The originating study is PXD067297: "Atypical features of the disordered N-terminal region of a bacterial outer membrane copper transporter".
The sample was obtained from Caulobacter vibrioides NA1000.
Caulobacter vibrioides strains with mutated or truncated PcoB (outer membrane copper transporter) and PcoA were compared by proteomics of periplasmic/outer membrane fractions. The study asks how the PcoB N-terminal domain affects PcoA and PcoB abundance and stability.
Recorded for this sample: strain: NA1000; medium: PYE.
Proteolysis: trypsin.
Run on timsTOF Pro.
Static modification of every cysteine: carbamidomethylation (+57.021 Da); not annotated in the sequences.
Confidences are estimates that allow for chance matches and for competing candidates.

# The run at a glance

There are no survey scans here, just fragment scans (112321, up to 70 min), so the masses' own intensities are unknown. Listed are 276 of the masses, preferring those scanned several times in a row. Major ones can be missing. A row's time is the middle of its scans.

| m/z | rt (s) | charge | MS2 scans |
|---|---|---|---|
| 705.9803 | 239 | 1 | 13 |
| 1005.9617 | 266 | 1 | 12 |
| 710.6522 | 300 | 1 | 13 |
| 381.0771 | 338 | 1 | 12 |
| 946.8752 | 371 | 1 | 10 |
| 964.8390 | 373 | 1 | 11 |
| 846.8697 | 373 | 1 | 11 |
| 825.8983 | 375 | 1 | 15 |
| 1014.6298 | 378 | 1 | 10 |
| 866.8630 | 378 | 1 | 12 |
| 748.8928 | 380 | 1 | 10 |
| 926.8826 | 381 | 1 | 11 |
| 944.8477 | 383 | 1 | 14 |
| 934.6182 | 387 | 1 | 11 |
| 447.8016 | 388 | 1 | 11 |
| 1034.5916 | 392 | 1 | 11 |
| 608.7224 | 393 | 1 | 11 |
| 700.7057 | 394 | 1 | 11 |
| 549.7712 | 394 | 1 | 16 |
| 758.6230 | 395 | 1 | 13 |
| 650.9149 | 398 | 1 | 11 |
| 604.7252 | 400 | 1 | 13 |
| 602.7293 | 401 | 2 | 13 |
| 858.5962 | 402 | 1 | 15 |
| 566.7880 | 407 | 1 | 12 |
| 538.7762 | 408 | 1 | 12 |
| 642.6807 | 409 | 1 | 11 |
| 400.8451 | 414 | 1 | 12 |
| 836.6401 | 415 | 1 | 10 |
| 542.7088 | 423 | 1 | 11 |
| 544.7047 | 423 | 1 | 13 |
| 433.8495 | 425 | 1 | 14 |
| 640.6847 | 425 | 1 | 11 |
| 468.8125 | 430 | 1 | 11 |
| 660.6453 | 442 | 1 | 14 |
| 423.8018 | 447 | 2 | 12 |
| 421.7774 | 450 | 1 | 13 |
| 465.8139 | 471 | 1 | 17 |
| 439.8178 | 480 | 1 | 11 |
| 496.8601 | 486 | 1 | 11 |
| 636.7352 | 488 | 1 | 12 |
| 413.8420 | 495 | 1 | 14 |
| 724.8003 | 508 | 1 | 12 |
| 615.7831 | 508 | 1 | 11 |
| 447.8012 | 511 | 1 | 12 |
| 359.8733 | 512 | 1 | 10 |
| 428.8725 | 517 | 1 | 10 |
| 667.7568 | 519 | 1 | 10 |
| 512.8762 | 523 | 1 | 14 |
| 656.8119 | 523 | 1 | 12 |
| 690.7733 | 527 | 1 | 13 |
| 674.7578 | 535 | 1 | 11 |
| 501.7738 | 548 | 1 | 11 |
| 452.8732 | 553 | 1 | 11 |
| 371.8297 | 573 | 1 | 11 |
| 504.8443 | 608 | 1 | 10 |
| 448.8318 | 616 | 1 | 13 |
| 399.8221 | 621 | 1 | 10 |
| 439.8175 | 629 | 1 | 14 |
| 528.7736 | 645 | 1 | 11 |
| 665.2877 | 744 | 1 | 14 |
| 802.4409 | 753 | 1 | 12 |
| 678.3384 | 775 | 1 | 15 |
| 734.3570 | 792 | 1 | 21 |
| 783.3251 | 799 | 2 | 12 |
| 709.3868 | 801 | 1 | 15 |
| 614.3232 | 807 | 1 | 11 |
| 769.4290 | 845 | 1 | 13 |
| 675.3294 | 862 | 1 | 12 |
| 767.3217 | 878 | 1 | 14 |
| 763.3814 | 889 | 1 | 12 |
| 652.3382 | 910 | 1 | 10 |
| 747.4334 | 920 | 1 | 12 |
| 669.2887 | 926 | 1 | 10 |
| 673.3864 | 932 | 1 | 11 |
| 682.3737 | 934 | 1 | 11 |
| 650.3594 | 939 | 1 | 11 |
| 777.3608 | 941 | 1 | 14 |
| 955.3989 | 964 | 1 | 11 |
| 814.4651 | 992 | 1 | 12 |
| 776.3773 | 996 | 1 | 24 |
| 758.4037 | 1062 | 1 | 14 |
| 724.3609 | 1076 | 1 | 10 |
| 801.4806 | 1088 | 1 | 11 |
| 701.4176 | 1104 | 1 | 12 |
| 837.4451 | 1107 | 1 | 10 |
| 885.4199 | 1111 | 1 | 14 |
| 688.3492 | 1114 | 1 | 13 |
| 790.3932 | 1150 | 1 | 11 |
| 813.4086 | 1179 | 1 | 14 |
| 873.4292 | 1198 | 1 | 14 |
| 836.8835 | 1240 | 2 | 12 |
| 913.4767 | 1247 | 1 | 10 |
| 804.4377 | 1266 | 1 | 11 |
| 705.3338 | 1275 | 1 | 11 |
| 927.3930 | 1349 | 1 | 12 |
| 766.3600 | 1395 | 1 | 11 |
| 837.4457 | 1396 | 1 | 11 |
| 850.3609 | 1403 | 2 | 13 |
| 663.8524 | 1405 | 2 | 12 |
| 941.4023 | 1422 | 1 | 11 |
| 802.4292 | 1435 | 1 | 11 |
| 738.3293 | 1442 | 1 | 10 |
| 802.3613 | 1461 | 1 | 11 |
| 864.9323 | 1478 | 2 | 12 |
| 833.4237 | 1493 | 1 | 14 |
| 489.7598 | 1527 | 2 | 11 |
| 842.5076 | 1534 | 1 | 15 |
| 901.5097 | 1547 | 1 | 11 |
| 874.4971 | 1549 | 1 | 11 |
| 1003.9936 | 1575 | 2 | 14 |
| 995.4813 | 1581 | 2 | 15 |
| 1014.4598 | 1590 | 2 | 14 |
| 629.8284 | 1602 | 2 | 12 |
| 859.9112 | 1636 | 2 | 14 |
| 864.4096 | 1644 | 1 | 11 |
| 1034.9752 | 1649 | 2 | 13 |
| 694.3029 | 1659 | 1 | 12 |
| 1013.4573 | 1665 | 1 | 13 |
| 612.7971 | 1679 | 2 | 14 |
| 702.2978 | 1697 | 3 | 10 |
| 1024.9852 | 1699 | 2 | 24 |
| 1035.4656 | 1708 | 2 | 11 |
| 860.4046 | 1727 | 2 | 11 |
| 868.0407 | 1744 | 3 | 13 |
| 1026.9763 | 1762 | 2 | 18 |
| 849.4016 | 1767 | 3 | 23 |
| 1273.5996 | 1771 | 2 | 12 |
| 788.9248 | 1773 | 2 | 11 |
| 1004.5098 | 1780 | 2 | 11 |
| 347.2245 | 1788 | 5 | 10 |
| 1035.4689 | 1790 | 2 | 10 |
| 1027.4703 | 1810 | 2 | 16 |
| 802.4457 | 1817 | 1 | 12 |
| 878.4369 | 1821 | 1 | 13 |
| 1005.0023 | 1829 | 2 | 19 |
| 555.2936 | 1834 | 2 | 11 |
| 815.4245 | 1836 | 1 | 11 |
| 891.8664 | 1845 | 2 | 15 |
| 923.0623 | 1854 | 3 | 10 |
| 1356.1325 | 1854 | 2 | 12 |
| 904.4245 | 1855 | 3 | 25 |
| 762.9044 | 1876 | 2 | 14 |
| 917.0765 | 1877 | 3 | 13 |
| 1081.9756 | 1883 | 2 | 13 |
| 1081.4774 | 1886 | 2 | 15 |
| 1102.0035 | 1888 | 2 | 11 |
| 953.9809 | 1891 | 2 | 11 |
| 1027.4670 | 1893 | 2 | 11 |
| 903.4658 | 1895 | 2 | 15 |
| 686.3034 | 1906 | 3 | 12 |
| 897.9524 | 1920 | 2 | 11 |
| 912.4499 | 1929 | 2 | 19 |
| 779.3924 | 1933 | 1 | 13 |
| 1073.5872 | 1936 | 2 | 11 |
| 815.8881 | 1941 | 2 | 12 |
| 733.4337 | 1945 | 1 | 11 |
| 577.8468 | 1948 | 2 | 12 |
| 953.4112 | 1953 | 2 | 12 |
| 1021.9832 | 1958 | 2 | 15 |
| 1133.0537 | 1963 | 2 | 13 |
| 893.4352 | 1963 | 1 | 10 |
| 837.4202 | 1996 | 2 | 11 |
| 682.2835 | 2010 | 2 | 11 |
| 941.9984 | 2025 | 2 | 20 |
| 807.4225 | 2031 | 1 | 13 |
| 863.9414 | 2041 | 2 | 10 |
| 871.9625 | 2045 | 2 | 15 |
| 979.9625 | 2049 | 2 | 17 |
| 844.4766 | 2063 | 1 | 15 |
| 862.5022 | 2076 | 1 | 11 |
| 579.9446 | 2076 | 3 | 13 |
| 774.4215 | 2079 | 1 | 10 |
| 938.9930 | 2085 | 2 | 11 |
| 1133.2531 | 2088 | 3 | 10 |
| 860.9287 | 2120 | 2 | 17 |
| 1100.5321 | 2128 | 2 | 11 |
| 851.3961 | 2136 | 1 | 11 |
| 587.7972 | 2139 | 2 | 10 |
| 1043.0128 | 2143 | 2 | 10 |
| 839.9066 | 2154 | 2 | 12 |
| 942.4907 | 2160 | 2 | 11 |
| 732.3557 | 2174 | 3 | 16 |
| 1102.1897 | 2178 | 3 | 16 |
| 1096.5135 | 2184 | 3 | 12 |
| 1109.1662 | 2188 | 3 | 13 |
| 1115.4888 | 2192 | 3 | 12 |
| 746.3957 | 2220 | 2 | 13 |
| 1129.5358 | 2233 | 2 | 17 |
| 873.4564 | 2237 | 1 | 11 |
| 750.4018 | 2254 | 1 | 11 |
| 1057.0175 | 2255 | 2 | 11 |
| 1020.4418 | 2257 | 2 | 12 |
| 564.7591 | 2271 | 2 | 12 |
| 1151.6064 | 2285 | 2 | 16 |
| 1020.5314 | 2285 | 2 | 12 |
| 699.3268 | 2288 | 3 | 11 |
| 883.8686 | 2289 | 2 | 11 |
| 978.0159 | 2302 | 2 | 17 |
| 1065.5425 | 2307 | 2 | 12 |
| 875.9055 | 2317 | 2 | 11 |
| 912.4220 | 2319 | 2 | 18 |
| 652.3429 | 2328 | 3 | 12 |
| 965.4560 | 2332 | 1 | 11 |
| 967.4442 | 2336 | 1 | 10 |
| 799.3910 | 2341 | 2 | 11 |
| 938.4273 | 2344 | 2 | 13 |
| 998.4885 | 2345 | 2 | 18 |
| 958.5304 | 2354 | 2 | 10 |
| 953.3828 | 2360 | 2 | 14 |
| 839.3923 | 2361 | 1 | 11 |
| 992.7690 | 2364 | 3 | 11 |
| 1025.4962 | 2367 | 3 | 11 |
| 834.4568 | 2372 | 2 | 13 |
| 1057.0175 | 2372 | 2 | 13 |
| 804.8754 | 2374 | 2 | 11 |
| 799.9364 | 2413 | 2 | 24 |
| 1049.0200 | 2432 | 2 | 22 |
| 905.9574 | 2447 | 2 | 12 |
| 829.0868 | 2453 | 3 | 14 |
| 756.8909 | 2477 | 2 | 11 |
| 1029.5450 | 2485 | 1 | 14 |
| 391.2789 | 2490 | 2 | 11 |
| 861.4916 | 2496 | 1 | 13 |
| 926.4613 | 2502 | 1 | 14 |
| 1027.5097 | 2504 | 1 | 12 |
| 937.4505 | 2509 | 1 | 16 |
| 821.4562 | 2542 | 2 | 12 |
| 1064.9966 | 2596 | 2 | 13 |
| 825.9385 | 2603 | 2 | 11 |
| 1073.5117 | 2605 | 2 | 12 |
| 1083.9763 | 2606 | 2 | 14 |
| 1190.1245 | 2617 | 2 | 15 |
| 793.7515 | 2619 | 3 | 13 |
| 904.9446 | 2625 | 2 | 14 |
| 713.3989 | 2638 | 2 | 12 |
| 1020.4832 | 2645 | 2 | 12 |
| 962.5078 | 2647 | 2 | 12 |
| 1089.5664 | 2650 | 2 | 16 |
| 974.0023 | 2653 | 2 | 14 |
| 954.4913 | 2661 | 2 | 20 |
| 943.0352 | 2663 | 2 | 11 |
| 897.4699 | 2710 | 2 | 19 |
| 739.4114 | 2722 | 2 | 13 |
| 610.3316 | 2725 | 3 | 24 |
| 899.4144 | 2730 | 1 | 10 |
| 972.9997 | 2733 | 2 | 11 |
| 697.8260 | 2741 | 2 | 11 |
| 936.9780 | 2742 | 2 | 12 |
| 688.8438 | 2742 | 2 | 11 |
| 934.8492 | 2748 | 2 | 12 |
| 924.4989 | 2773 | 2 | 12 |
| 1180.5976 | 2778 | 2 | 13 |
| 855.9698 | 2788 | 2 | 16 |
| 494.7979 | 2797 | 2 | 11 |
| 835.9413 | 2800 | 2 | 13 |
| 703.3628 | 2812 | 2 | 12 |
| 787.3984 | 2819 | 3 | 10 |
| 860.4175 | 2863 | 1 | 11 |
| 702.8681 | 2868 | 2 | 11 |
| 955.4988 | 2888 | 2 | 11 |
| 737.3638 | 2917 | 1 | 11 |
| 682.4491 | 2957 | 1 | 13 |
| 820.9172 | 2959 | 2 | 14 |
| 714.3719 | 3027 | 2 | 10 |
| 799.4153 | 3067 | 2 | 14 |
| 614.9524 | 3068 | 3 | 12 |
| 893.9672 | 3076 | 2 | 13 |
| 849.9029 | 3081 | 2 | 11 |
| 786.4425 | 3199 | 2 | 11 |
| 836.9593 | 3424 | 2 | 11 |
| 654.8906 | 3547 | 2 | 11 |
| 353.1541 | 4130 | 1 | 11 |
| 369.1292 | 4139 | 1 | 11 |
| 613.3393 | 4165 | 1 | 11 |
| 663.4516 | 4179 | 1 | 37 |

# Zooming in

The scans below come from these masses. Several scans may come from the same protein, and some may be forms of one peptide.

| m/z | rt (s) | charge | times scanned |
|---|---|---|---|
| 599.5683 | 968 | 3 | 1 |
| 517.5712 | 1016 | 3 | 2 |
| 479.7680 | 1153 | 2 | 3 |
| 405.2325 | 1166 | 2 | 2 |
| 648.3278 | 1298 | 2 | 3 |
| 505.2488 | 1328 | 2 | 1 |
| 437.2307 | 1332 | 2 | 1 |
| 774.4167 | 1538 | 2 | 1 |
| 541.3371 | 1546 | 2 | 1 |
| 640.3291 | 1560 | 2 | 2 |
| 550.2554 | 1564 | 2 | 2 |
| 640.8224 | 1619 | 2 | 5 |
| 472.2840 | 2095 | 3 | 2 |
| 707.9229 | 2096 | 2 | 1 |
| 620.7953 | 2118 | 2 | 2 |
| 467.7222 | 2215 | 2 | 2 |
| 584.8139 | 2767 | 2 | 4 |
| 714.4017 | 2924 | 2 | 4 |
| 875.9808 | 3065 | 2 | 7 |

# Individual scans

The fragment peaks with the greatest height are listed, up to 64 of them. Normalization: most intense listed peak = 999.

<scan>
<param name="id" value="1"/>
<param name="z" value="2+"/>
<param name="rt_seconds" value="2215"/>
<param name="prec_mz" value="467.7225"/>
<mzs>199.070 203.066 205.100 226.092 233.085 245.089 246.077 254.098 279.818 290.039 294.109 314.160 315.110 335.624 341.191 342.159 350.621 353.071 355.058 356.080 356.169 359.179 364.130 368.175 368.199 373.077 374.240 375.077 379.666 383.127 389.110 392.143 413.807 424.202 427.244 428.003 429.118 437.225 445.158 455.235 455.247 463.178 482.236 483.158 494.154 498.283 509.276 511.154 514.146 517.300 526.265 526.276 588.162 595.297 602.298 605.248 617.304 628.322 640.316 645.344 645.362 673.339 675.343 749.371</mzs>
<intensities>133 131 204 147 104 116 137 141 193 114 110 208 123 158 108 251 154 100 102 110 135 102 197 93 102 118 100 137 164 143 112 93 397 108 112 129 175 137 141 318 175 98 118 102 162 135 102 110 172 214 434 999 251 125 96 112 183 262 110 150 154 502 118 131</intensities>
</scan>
Suggested sequence: HGFLAFNE - strong
Ion assignments: 342.16 is b3, 455.24 is b4, 526.28 is b5, 673.34 is b6, 392.14 is y3-NH3, 463.18 is y4-NH3, 437.23 is b4-H2O, 314.16 is a3, 427.24 is a4, 498.28 is a5

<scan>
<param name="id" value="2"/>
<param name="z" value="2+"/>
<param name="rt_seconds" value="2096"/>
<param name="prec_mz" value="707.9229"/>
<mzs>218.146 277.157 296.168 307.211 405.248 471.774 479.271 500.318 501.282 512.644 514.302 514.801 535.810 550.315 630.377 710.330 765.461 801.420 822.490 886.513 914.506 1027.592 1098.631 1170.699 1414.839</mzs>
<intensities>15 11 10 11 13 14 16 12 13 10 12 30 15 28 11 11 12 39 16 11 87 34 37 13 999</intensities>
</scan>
Suggested sequence: LYGVRPDIIAVAK - very strong
Ion assignments: 218.15 is y2, 277.16 is b2, 801.42 is b7, 914.51 is b8, 1027.59 is b9, 514.30 is b9++, 1098.63 is b10, 405.25 is y8-NH3++, 886.51 is a8, 1414.84 is parent

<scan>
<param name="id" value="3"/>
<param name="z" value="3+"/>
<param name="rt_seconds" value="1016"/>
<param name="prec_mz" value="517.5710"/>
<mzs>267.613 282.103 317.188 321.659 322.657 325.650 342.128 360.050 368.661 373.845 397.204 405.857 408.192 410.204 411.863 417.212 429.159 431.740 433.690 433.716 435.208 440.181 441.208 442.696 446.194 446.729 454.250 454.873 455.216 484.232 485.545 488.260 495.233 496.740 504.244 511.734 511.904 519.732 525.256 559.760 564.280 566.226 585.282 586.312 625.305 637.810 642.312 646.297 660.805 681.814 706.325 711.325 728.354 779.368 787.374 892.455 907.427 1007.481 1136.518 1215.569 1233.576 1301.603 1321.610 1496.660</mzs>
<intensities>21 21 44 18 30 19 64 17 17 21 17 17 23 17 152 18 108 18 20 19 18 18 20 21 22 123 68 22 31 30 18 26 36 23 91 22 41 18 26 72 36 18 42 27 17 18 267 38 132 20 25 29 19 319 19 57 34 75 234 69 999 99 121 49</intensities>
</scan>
Suggested sequence: no peptide assigned

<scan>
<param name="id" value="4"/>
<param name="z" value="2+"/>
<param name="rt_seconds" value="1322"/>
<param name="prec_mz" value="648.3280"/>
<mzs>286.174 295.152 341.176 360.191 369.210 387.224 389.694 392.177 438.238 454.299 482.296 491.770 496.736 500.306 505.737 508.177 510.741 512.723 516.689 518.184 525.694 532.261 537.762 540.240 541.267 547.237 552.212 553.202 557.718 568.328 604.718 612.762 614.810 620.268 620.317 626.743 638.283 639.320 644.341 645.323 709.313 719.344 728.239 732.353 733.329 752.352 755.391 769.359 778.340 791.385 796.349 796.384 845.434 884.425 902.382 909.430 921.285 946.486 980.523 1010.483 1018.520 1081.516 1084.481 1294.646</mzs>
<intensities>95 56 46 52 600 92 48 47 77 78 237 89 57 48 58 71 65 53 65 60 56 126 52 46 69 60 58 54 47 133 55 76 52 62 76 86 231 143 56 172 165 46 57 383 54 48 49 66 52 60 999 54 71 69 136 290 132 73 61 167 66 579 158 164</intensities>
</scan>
Suggested sequence: TLATISATDQM[+15.9949]K - very strong
Ion assignments: 638.28 is y5, 709.31 is y6, 796.35 is y7, 909.43 is y8, 1010.48 is y9, 505.74 is y9++, 1081.52 is y10, 541.27 is y10++, 286.17 is b3, 387.22 is b4, 500.31 is b5, 620.27 is y5-H2O, 645.32 is y6-CH4SO, 732.35 is y7-CH4SO, 778.34 is y7-H2O, 845.43 is y8-CH4SO, 946.49 is y9-CH4SO, 496.74 is y9-H2O++, 532.26 is y10-H2O++, 369.21 is b4-H2O, 482.30 is b5-H2O, 639.32 is parent-H2O++

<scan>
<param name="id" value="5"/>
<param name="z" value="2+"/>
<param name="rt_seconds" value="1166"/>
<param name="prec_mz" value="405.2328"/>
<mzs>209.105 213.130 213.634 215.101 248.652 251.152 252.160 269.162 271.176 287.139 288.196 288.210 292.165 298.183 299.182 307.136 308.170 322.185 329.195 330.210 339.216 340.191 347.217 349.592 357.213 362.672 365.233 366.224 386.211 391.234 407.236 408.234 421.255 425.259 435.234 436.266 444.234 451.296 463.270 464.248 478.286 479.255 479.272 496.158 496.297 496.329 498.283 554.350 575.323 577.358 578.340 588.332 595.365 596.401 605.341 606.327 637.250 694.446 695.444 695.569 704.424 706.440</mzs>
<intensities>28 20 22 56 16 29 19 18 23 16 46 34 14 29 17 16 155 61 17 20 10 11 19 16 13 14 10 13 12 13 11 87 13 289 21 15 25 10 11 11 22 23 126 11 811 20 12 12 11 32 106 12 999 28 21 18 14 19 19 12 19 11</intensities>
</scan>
Suggested sequence: DVVAHLR - very strong
Ion assignments: 425.26 is y3, 496.30 is y4, 248.65 is y4++, 595.37 is y5, 298.18 is y5++, 215.10 is b2, 271.18 is y2-NH3, 408.23 is y3-NH3, 478.29 is y4-H2O, 479.27 is y4-NH3, 578.34 is y5-NH3, 251.15 is internal HL, 308.17 is internal VAH, 322.19 is internal AHL, 407.24 is internal VVAH, 421.26 is internal VAHL

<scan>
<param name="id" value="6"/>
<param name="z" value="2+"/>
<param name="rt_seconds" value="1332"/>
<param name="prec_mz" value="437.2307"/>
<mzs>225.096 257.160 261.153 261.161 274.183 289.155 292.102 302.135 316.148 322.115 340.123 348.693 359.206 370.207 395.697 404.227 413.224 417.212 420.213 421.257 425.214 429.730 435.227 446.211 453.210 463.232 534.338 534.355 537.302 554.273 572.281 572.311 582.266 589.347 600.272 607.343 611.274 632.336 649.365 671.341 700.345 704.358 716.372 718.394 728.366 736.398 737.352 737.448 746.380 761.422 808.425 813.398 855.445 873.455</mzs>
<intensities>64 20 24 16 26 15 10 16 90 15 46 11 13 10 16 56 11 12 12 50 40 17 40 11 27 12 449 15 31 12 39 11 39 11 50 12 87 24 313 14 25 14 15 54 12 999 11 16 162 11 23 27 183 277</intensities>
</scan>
Suggested sequence: HSDLFVR - very strong
Ion assignments: 274.18 is y2, 421.26 is y3, 534.34 is y4, 649.37 is y5, 736.40 is y6, 225.10 is b2, 340.12 is b3, 453.21 is b4, 600.27 is b5, 257.16 is y2-NH3, 404.23 is y3-NH3, 632.34 is y5-NH3, 718.39 is y6-H2O, 322.12 is b3-H2O, 582.27 is b5-H2O, 425.21 is a4, 572.28 is a5, 873.46 is parent, 261.16 is internal LF, 316.15 is internal SDL

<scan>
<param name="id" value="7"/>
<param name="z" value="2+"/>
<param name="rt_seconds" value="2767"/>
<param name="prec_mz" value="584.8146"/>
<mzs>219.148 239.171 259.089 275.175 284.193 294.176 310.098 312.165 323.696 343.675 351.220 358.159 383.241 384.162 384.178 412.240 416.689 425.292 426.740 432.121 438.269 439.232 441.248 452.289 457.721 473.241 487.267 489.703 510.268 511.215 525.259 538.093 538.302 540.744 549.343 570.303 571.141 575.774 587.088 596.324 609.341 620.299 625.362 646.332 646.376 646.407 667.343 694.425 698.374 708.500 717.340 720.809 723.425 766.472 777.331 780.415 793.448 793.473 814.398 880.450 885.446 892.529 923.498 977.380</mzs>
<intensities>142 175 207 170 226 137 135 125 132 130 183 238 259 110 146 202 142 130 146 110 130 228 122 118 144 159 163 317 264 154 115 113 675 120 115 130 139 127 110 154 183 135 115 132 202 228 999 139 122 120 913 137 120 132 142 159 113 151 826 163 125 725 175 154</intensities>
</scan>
Suggested sequence: IAVAPPPFVEE - very strong
Ion assignments: 620.30 is y5, 717.34 is y6, 814.40 is y7, 885.45 is y8, 284.19 is b3, 452.29 is b5, 549.34 is b6, 646.41 is b7, 793.47 is b8, 892.53 is b9, 259.09 is y2-H2O, 358.16 is y3-H2O, 473.24 is internal PFVE, 538.30 is internal PPPFV

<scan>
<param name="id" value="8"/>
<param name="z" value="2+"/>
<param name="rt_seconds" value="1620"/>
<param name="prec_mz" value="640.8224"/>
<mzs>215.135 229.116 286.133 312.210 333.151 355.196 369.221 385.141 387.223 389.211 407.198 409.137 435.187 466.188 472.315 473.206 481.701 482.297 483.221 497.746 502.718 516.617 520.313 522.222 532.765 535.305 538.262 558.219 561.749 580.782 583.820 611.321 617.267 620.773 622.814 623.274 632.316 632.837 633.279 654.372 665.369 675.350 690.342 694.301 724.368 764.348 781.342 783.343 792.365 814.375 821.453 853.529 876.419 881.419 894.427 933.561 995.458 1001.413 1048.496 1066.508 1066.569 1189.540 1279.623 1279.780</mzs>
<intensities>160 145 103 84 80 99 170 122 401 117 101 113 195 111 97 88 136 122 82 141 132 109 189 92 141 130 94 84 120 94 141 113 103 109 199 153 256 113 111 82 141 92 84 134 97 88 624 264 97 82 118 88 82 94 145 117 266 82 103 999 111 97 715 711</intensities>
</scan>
Relative to scan 4, the neutral mass is about 15.01 Da lighter. Recurring here: that scan's b4. Shifted by that mass: scan 4's y5 to 623.27, y6 to 694.30, y7 to 781.34, y8 to 894.43, y9 to 995.46.
Suggested sequence: TLATISATDQ[+0.9840]MK - strong
Ion assignments: 407.20 is y3, 522.22 is y4, 623.27 is y5, 694.30 is y6, 781.34 is y7, 894.43 is y8, 995.46 is y9, 1066.51 is y10, 387.22 is b4, 876.42 is y8-H2O, 1048.50 is y10-H2O, 482.30 is b5-H2O, 632.32 is parent-NH3++

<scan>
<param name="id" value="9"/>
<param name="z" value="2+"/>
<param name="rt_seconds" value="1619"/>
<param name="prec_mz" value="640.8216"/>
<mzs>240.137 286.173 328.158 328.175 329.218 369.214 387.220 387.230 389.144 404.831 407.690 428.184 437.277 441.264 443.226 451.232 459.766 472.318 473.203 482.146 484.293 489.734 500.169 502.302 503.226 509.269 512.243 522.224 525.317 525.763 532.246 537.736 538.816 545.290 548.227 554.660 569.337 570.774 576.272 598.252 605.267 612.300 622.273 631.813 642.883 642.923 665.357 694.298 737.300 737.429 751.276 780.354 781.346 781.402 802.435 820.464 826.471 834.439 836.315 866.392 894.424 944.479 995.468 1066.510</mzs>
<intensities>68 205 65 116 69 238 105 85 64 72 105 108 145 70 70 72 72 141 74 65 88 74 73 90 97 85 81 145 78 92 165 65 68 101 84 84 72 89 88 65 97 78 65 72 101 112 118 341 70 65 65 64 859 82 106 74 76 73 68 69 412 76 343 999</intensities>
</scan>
Same precursor as scan 8 and at about the same time. Recurring here: scan 8's b4, y4, y6, y7, y8, y9 and y10.
Suggested sequence: TLATISATDQ[+0.9840]MK - strong
Ion assignments: 522.22 is y4, 694.30 is y6, 781.35 is y7, 894.42 is y8, 995.47 is y9, 1066.51 is y10, 286.17 is b3, 387.22 is b4, 605.27 is y5-H2O, 489.73 is y9-NH3++, 369.21 is b4-H2O, 569.34 is b6-H2O, 631.81 is parent-H2O++

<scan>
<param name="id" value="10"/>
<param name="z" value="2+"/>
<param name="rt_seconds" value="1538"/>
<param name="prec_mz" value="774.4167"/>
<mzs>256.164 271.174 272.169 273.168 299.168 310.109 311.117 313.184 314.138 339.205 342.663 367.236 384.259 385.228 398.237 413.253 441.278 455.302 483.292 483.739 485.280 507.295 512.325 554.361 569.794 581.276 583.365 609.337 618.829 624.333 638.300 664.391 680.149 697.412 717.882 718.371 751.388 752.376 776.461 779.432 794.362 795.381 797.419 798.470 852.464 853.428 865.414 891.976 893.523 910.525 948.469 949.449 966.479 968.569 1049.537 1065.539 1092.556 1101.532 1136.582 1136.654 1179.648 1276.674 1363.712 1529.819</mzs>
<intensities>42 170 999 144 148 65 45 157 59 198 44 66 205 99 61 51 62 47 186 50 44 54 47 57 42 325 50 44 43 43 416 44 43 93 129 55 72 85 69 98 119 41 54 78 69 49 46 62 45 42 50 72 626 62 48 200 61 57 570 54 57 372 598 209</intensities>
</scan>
Suggested sequence: LAAGVAVNTLGHGDPR - very strong
Ion assignments: 272.17 is y2, 581.28 is y5, 638.30 is y6, 751.39 is y7, 966.48 is y9, 483.74 is y9++, 1065.54 is y10, 1136.58 is y11, 1363.71 is y14, 717.88 is y15++, 256.16 is b3, 313.18 is b4, 483.29 is b6, 910.53 is b10, 1276.67 is b14, 948.47 is y9-H2O, 949.45 is y9-NH3, 779.43 is b9-H2O, 893.52 is b10-NH3

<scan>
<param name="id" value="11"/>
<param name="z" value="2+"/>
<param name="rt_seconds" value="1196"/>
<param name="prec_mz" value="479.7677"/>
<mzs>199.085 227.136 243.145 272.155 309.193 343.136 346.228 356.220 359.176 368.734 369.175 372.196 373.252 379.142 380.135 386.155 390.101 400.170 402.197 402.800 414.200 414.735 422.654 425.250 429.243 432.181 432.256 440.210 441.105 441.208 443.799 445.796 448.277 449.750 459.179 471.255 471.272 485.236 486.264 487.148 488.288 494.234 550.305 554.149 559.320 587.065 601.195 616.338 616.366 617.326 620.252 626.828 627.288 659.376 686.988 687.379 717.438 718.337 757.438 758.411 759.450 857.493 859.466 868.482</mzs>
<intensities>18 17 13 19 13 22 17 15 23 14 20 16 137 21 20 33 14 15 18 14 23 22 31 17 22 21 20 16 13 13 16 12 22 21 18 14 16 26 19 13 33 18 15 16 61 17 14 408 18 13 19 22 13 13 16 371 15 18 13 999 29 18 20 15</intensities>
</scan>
Suggested sequence: TVAAGADVVR - very strong
Ion assignments: 373.25 is y3, 488.29 is y4, 559.32 is y5, 616.34 is y6, 687.38 is y7, 758.41 is y8, 857.49 is y9, 429.24 is y9++, 471.26 is b6

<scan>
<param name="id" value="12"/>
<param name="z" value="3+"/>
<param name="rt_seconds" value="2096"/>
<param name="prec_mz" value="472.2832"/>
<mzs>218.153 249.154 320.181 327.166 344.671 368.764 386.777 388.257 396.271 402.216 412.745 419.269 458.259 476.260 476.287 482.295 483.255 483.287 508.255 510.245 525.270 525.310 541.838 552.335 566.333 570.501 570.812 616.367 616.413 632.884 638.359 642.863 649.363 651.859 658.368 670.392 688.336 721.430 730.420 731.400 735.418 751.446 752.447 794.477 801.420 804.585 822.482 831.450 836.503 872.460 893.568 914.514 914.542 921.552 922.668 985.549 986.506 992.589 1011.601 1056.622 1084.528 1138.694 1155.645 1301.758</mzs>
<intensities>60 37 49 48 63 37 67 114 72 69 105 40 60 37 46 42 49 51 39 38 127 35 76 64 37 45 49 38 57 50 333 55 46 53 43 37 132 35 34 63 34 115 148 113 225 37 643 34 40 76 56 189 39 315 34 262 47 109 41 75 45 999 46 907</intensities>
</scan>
Same neutral mass as scan 2, in a different charge state and at about the same time. The peaks in common include scan 2's b7, b8 and y2.
Suggested sequence: LYGVRPDIIAVAK - strong
Ion assignments: 218.15 is y2, 388.26 is y4, 1138.69 is y11, 1301.76 is y12, 801.42 is b7, 914.51 is b8, 483.29 is y9-NH3++, 642.86 is y12-NH3++, 476.26 is internal YGVR

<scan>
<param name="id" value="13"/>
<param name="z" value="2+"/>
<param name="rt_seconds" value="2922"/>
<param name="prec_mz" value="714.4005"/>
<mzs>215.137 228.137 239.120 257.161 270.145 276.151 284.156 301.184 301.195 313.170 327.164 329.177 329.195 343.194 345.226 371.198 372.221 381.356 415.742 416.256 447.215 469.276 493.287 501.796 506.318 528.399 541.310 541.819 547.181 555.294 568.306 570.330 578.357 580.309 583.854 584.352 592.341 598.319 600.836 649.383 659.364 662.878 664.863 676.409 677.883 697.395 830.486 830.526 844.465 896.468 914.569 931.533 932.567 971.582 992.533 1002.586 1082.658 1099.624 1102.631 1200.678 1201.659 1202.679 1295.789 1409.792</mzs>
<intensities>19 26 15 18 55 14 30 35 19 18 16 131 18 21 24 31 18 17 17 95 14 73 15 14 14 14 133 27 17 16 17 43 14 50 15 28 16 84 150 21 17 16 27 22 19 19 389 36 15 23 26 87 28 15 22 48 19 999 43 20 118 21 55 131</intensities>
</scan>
Suggested sequence: GGLTPATPGFLAGLR - very strong
Ion assignments: 345.23 is y3, 416.26 is y4, 676.41 is y6, 830.49 is y8, 415.74 is y8++, 931.53 is y9, 1002.59 is y10, 501.80 is y10++, 1099.62 is y11, 1200.68 is y12, 600.84 is y12++, 228.14 is b3, 329.18 is b4, 598.32 is b7, 541.31 is y11-H2O++, 580.31 is b7-H2O, 301.18 is a4, 215.14 is internal LT, 270.15 is internal TPA, 327.16 is internal ATPG

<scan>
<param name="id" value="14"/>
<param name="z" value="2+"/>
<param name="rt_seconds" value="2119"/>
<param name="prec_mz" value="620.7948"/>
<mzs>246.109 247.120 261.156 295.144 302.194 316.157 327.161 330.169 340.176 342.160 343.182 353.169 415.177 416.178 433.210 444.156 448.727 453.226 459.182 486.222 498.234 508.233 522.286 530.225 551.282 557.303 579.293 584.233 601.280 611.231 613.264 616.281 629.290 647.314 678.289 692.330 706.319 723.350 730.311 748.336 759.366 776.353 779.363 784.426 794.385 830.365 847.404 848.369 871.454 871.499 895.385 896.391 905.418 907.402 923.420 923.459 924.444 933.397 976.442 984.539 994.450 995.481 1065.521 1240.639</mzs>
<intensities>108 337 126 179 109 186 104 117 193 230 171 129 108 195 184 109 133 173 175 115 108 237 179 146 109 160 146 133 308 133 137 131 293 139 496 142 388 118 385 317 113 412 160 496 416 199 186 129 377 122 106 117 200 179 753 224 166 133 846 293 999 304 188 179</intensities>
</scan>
Suggested sequence: VFFANSGAEAVE - very strong
Ion assignments: 776.35 is y8, 579.29 is b5, 723.35 is b7, 794.39 is b8, 923.42 is b9, 994.45 is b10, 830.37 is y9-NH3, 706.32 is b7-NH3, 905.42 is b9-H2O, 976.44 is b10-H2O

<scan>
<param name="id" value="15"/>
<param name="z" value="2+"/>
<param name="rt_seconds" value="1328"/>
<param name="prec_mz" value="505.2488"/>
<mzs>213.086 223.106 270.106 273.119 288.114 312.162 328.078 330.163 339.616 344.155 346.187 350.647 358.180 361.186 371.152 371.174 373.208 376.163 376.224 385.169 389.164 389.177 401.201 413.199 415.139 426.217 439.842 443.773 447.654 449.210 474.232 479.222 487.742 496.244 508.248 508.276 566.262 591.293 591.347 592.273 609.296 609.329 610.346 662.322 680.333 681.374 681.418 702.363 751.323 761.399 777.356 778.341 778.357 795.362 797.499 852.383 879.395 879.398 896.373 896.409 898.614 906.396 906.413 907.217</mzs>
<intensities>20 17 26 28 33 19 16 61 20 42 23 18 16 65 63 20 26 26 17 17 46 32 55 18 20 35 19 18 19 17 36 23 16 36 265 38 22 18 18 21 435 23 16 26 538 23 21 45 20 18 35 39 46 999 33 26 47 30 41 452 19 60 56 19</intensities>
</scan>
Suggested sequence: LTDATFADR - very strong
Ion assignments: 361.19 is y3, 508.25 is y4, 609.30 is y5, 680.33 is y6, 795.36 is y7, 896.41 is y8, 330.16 is b3, 401.20 is b4, 273.12 is y2-NH3, 344.16 is y3-NH3, 591.29 is y5-H2O, 592.27 is y5-NH3, 662.32 is y6-H2O, 777.36 is y7-H2O, 778.34 is y7-NH3, 389.18 is y7-H2O++, 373.21 is a4, 496.24 is parent-H2O++, 389.16 is internal TDAT

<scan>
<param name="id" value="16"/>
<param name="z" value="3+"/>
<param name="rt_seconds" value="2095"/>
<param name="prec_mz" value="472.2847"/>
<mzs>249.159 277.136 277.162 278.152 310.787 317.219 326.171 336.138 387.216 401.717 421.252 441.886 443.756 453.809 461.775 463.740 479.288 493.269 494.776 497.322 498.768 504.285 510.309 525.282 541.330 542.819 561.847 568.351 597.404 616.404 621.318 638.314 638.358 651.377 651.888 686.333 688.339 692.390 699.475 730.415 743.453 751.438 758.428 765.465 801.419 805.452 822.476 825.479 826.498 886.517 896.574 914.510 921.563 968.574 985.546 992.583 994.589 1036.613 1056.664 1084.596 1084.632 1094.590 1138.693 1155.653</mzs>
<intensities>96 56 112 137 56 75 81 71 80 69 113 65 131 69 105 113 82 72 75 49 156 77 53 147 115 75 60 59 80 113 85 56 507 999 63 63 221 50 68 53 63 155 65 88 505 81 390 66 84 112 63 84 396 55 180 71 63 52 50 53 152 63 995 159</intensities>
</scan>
The same precursor as scan 12 and at about the same time. The peaks in common include that scan's b7, b8 and y11.
Suggested sequence: LYGVRPDIIAVAK - very strong
Ion assignments: 317.22 is y3, 826.50 is y8, 541.33 is y10++, 1138.69 is y11, 651.38 is y12++, 801.42 is b7, 914.51 is b8, 597.40 is y6-NH3, 249.16 is a2, 326.17 is internal PDI

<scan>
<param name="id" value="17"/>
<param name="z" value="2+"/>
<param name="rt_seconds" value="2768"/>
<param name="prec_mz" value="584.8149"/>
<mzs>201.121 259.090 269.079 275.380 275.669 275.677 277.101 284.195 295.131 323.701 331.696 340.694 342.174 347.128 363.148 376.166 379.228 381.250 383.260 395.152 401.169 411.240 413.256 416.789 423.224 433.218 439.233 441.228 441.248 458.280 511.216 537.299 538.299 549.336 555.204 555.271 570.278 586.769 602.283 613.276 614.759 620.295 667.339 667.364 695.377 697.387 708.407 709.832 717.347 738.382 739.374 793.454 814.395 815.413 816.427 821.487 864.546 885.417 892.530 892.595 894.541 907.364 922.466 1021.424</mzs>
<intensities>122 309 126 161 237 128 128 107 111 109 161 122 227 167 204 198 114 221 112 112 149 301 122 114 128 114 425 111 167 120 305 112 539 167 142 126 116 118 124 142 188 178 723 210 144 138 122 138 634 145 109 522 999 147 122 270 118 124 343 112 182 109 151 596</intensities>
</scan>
Same precursor as scan 7 and at about the same time. The peaks in common include that scan's b3, b6, b8, b9, y5, y6 and y7.
Suggested sequence: IAVAPPPFVEE - very strong
Ion assignments: 277.10 is y2, 376.17 is y3, 620.30 is y5, 717.35 is y6, 814.40 is y7, 885.42 is y8, 284.20 is b3, 549.34 is b6, 793.45 is b8, 892.53 is b9, 259.09 is y2-H2O, 602.28 is y5-H2O, 439.23 is internal PPPF, 441.25 is internal PPFV, 538.30 is internal PPPFV, 667.34 is internal PPPFVE

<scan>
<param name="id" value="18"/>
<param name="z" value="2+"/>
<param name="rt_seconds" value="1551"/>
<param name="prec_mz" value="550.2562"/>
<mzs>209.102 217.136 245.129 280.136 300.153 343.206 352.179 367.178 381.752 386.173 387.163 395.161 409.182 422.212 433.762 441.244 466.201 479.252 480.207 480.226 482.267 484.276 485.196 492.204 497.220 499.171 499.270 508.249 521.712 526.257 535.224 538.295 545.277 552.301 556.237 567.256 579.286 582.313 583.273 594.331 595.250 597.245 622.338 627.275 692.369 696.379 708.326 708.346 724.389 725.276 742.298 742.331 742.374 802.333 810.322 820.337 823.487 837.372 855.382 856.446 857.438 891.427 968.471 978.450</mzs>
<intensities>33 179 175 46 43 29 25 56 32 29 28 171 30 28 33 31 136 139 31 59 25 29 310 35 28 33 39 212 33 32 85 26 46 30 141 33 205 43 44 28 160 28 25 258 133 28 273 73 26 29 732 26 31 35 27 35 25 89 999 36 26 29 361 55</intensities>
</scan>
Suggested sequence: MLIDAAHAEE - very strong
Ion assignments: 485.20 is y4, 556.24 is y5, 627.28 is y6, 742.30 is y7, 855.38 is y8, 968.47 is y9, 245.13 is b2, 837.37 is y8-H2O, 217.14 is a2, 209.10 is internal AH, 300.15 is internal IDA, 409.18 is internal AHAE

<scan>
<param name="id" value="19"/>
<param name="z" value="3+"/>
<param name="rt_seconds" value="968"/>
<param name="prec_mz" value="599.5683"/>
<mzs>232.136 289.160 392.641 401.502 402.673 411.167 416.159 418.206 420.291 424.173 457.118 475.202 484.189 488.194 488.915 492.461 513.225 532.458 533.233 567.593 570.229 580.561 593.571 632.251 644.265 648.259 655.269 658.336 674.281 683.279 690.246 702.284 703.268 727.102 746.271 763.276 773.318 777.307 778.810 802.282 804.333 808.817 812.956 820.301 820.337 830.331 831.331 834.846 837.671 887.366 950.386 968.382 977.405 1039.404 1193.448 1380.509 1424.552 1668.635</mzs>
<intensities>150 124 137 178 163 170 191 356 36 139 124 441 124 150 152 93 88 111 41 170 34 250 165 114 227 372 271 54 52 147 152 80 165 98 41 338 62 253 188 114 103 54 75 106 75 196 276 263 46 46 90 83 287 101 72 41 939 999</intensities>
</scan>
Suggested sequence: GADEDRGEFGDDDEGGR - very strong
Ion assignments: 232.14 is y2, 289.16 is y3, 418.21 is y4, 533.23 is y5, 648.26 is y6, 763.28 is y7, 820.30 is y8, 484.19 is y9++, 655.27 is y12++, 1424.55 is y13, 777.31 is y14++, 1668.64 is y15, 580.56 is y16+++, 644.27 is b6, 830.33 is b8, 977.41 is b9, 690.25 is b13++, 746.27 is y7-NH3, 802.28 is y8-H2O, 683.28 is b7-H2O, 593.57 is parent-H2O+++

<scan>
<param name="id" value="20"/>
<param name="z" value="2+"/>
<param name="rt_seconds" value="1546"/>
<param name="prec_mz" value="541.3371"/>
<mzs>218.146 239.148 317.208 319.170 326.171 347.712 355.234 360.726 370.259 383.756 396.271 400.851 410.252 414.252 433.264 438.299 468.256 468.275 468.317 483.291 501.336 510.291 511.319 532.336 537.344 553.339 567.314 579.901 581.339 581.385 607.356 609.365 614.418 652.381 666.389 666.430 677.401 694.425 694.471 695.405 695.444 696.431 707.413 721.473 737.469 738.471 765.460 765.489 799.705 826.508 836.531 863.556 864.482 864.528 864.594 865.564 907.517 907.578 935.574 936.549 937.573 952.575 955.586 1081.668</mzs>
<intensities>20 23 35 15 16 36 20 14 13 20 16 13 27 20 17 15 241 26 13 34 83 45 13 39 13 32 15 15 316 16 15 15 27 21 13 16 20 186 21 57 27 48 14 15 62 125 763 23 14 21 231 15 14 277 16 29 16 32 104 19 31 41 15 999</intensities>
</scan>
Relative to scan 12, the neutral mass is about 333.17 Da lighter. The peaks in common include scan 12's y2. Moved by the same mass: that scan's b7 to 468.26 (b4 here), b8 to 581.34 (b5 here).
Suggested sequence: VRPDIIAVAK - very strong
Ion assignments: 218.15 is y2, 501.34 is y5, 614.42 is y6, 826.51 is y8, 468.26 is b4, 581.34 is b5, 694.43 is b6, 347.71 is b6++, 765.46 is b7, 864.53 is b8, 935.57 is b9, 483.29 is y9-NH3++, 239.15 is b2-NH3, 677.40 is b6-NH3, 666.43 is a6, 737.47 is a7, 836.53 is a8, 532.34 is parent-H2O++, 1081.67 is parent, 326.17 is internal PDI, 355.23 is internal IAVA, 510.29 is internal PDIIA

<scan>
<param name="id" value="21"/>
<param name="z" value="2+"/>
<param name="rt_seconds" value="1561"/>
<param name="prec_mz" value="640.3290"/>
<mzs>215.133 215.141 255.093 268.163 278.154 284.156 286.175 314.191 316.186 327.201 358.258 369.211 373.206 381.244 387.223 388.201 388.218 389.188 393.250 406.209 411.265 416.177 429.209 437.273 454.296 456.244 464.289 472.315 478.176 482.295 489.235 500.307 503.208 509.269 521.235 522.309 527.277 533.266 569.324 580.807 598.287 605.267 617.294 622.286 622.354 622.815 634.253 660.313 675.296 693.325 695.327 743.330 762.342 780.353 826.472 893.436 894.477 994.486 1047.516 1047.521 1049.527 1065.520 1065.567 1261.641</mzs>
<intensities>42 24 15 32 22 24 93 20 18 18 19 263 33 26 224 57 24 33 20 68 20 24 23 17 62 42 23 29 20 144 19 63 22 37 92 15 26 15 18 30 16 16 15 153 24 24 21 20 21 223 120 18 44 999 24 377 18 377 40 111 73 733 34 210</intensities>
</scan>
Compared with scan 9, this peptide measures about 0.99 Da lighter. Shared peaks include that scan's b3 and b4. Moved by the same mass: that scan's y4 to 521.24, y6 to 693.33, y7 to 780.35, y8 to 893.44, y9 to 994.49.
Suggested sequence: TLATISATDQMK - very strong
Ion assignments: 278.15 is y2, 406.21 is y3, 521.24 is y4, 622.29 is y5, 693.33 is y6, 780.35 is y7, 893.44 is y8, 994.49 is y9, 1065.52 is y10, 533.27 is y10++, 215.14 is b2, 286.18 is b3, 387.22 is b4, 500.31 is b5, 388.20 is y3-H2O, 389.19 is y3-NH3, 605.27 is y5-NH3, 762.34 is y7-H2O, 489.24 is y9-NH3++, 1047.52 is y10-H2O, 580.81 is y11-H2O++, 268.16 is b3-H2O, 369.21 is b4-H2O, 482.30 is b5-H2O, 569.32 is b6-H2O, 472.32 is a5, 373.21 is internal ATIS, 416.18 is internal ATDQ

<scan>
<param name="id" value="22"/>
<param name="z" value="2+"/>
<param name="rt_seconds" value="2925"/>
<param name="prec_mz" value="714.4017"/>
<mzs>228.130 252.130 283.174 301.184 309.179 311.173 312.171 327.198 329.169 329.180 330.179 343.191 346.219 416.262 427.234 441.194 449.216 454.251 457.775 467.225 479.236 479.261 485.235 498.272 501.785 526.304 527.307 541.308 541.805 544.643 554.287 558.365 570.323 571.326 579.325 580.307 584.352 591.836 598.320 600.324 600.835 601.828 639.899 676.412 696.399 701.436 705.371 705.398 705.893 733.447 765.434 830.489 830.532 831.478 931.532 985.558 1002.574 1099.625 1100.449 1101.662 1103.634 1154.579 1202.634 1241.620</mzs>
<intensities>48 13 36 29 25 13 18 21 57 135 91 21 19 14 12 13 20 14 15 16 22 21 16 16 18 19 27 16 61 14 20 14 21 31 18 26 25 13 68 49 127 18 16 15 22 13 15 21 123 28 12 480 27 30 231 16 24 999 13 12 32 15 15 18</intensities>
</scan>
The same precursor as scan 13 and at about the same time. The peaks in common include scan 13's y4, y6, y8, y9, y10, y10++, y11 and y12++.
Suggested sequence: GGLTPATPGFLAGLR - very strong
Ion assignments: 416.26 is y4, 676.41 is y6, 733.45 is y7, 830.49 is y8, 931.53 is y9, 1002.57 is y10, 501.79 is y10++, 1099.63 is y11, 600.84 is y12++, 228.13 is b3, 329.18 is b4, 598.32 is b7, 985.56 is y10-NH3, 541.31 is y11-H2O++, 541.81 is y11-NH3++, 591.84 is y12-H2O++, 311.17 is b4-H2O, 479.26 is b6-H2O, 580.31 is b7-H2O, 301.18 is a4, 570.32 is a7, 705.40 is parent-H2O++, 705.89 is parent-NH3++

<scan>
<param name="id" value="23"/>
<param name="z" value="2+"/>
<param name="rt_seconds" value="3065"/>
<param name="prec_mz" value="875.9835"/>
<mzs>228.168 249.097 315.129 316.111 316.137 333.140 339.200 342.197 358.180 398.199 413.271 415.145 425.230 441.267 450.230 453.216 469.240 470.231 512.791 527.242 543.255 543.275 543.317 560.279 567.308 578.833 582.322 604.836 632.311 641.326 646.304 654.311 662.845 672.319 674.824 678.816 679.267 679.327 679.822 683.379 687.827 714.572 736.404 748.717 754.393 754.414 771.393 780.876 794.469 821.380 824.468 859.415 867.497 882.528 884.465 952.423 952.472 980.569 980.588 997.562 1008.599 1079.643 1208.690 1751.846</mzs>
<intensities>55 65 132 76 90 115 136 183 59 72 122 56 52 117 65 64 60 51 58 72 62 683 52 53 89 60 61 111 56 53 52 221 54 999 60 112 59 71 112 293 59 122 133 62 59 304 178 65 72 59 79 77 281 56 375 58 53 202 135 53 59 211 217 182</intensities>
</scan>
Suggested sequence: AITPQTAAILVEPIQGE - strong
Ion assignments: 333.14 is y3, 543.28 is y5, 672.32 is y6, 771.39 is y7, 884.47 is y8, 997.56 is y9, 683.38 is b7, 754.41 is b8, 867.50 is b9, 980.57 is b10, 1079.64 is b11, 1208.69 is b12, 315.13 is y3-H2O, 316.11 is y3-NH3, 654.31 is y6-H2O, 736.40 is b8-H2O, 339.20 is internal PIQ, 469.24 is internal PQTAA, 582.32 is internal PQTAAI

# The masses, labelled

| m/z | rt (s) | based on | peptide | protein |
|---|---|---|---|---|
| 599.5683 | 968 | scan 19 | GADEDRGEFGDDDEGGR | rne |
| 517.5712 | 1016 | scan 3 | no label | - |
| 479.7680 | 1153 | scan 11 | TVAAGADVVR | argD1 |
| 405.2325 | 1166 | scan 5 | DVVAHLR | argD1 |
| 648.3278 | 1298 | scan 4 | TLATISATDQM[+15.9949]K | argD1 |
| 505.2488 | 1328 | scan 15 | LTDATFADR | argD1 |
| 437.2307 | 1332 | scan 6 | HSDLFVR | argD1 |
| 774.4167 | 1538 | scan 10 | LAAGVAVNTLGHGDPR | argD1 |
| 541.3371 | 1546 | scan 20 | VRPDIIAVAK | argD1 |
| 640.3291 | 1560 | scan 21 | TLATISATDQMK | argD1 |
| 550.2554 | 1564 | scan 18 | MLIDAAHAEE | rne |
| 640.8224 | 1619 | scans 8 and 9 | TLATISATDQ[+0.9840]MK | argD1 |
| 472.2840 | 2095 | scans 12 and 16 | LYGVRPDIIAVAK | argD1 |
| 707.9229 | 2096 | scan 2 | LYGVRPDIIAVAK | argD1 |
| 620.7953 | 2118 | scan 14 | VFFANSGAEAVE | argD1 |
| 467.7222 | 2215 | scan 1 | HGFLAFNE | rne |
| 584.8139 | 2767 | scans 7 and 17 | IAVAPPPFVEE | rne |
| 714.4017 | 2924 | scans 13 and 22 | GGLTPATPGFLAGLR | argD1 |
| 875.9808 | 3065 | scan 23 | AITPQTAAILVEPIQGE | argD1 |

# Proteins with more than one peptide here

- Scans 1, 7, 17, 18 and 19: 4 peptides of Ribonuclease E (rne, A0A0H3CAR6). These scans cover residues 5-14, 66-73, 550-560 and 644-660 of its 898 residues.
- Scans 2, 4, 5, 6, 8, 9, 10, 11, 12, 13, 14, 15, 16, 20, 21, 22 and 23: 11 peptides of Acetylornithine aminotransferase 1 (argD1, Q9AAL3). These scans cover residues 34-49, 80-100, 132-143, 169-200, 230-242, 316-322, 340-346 and 352-361 of its 392 residues.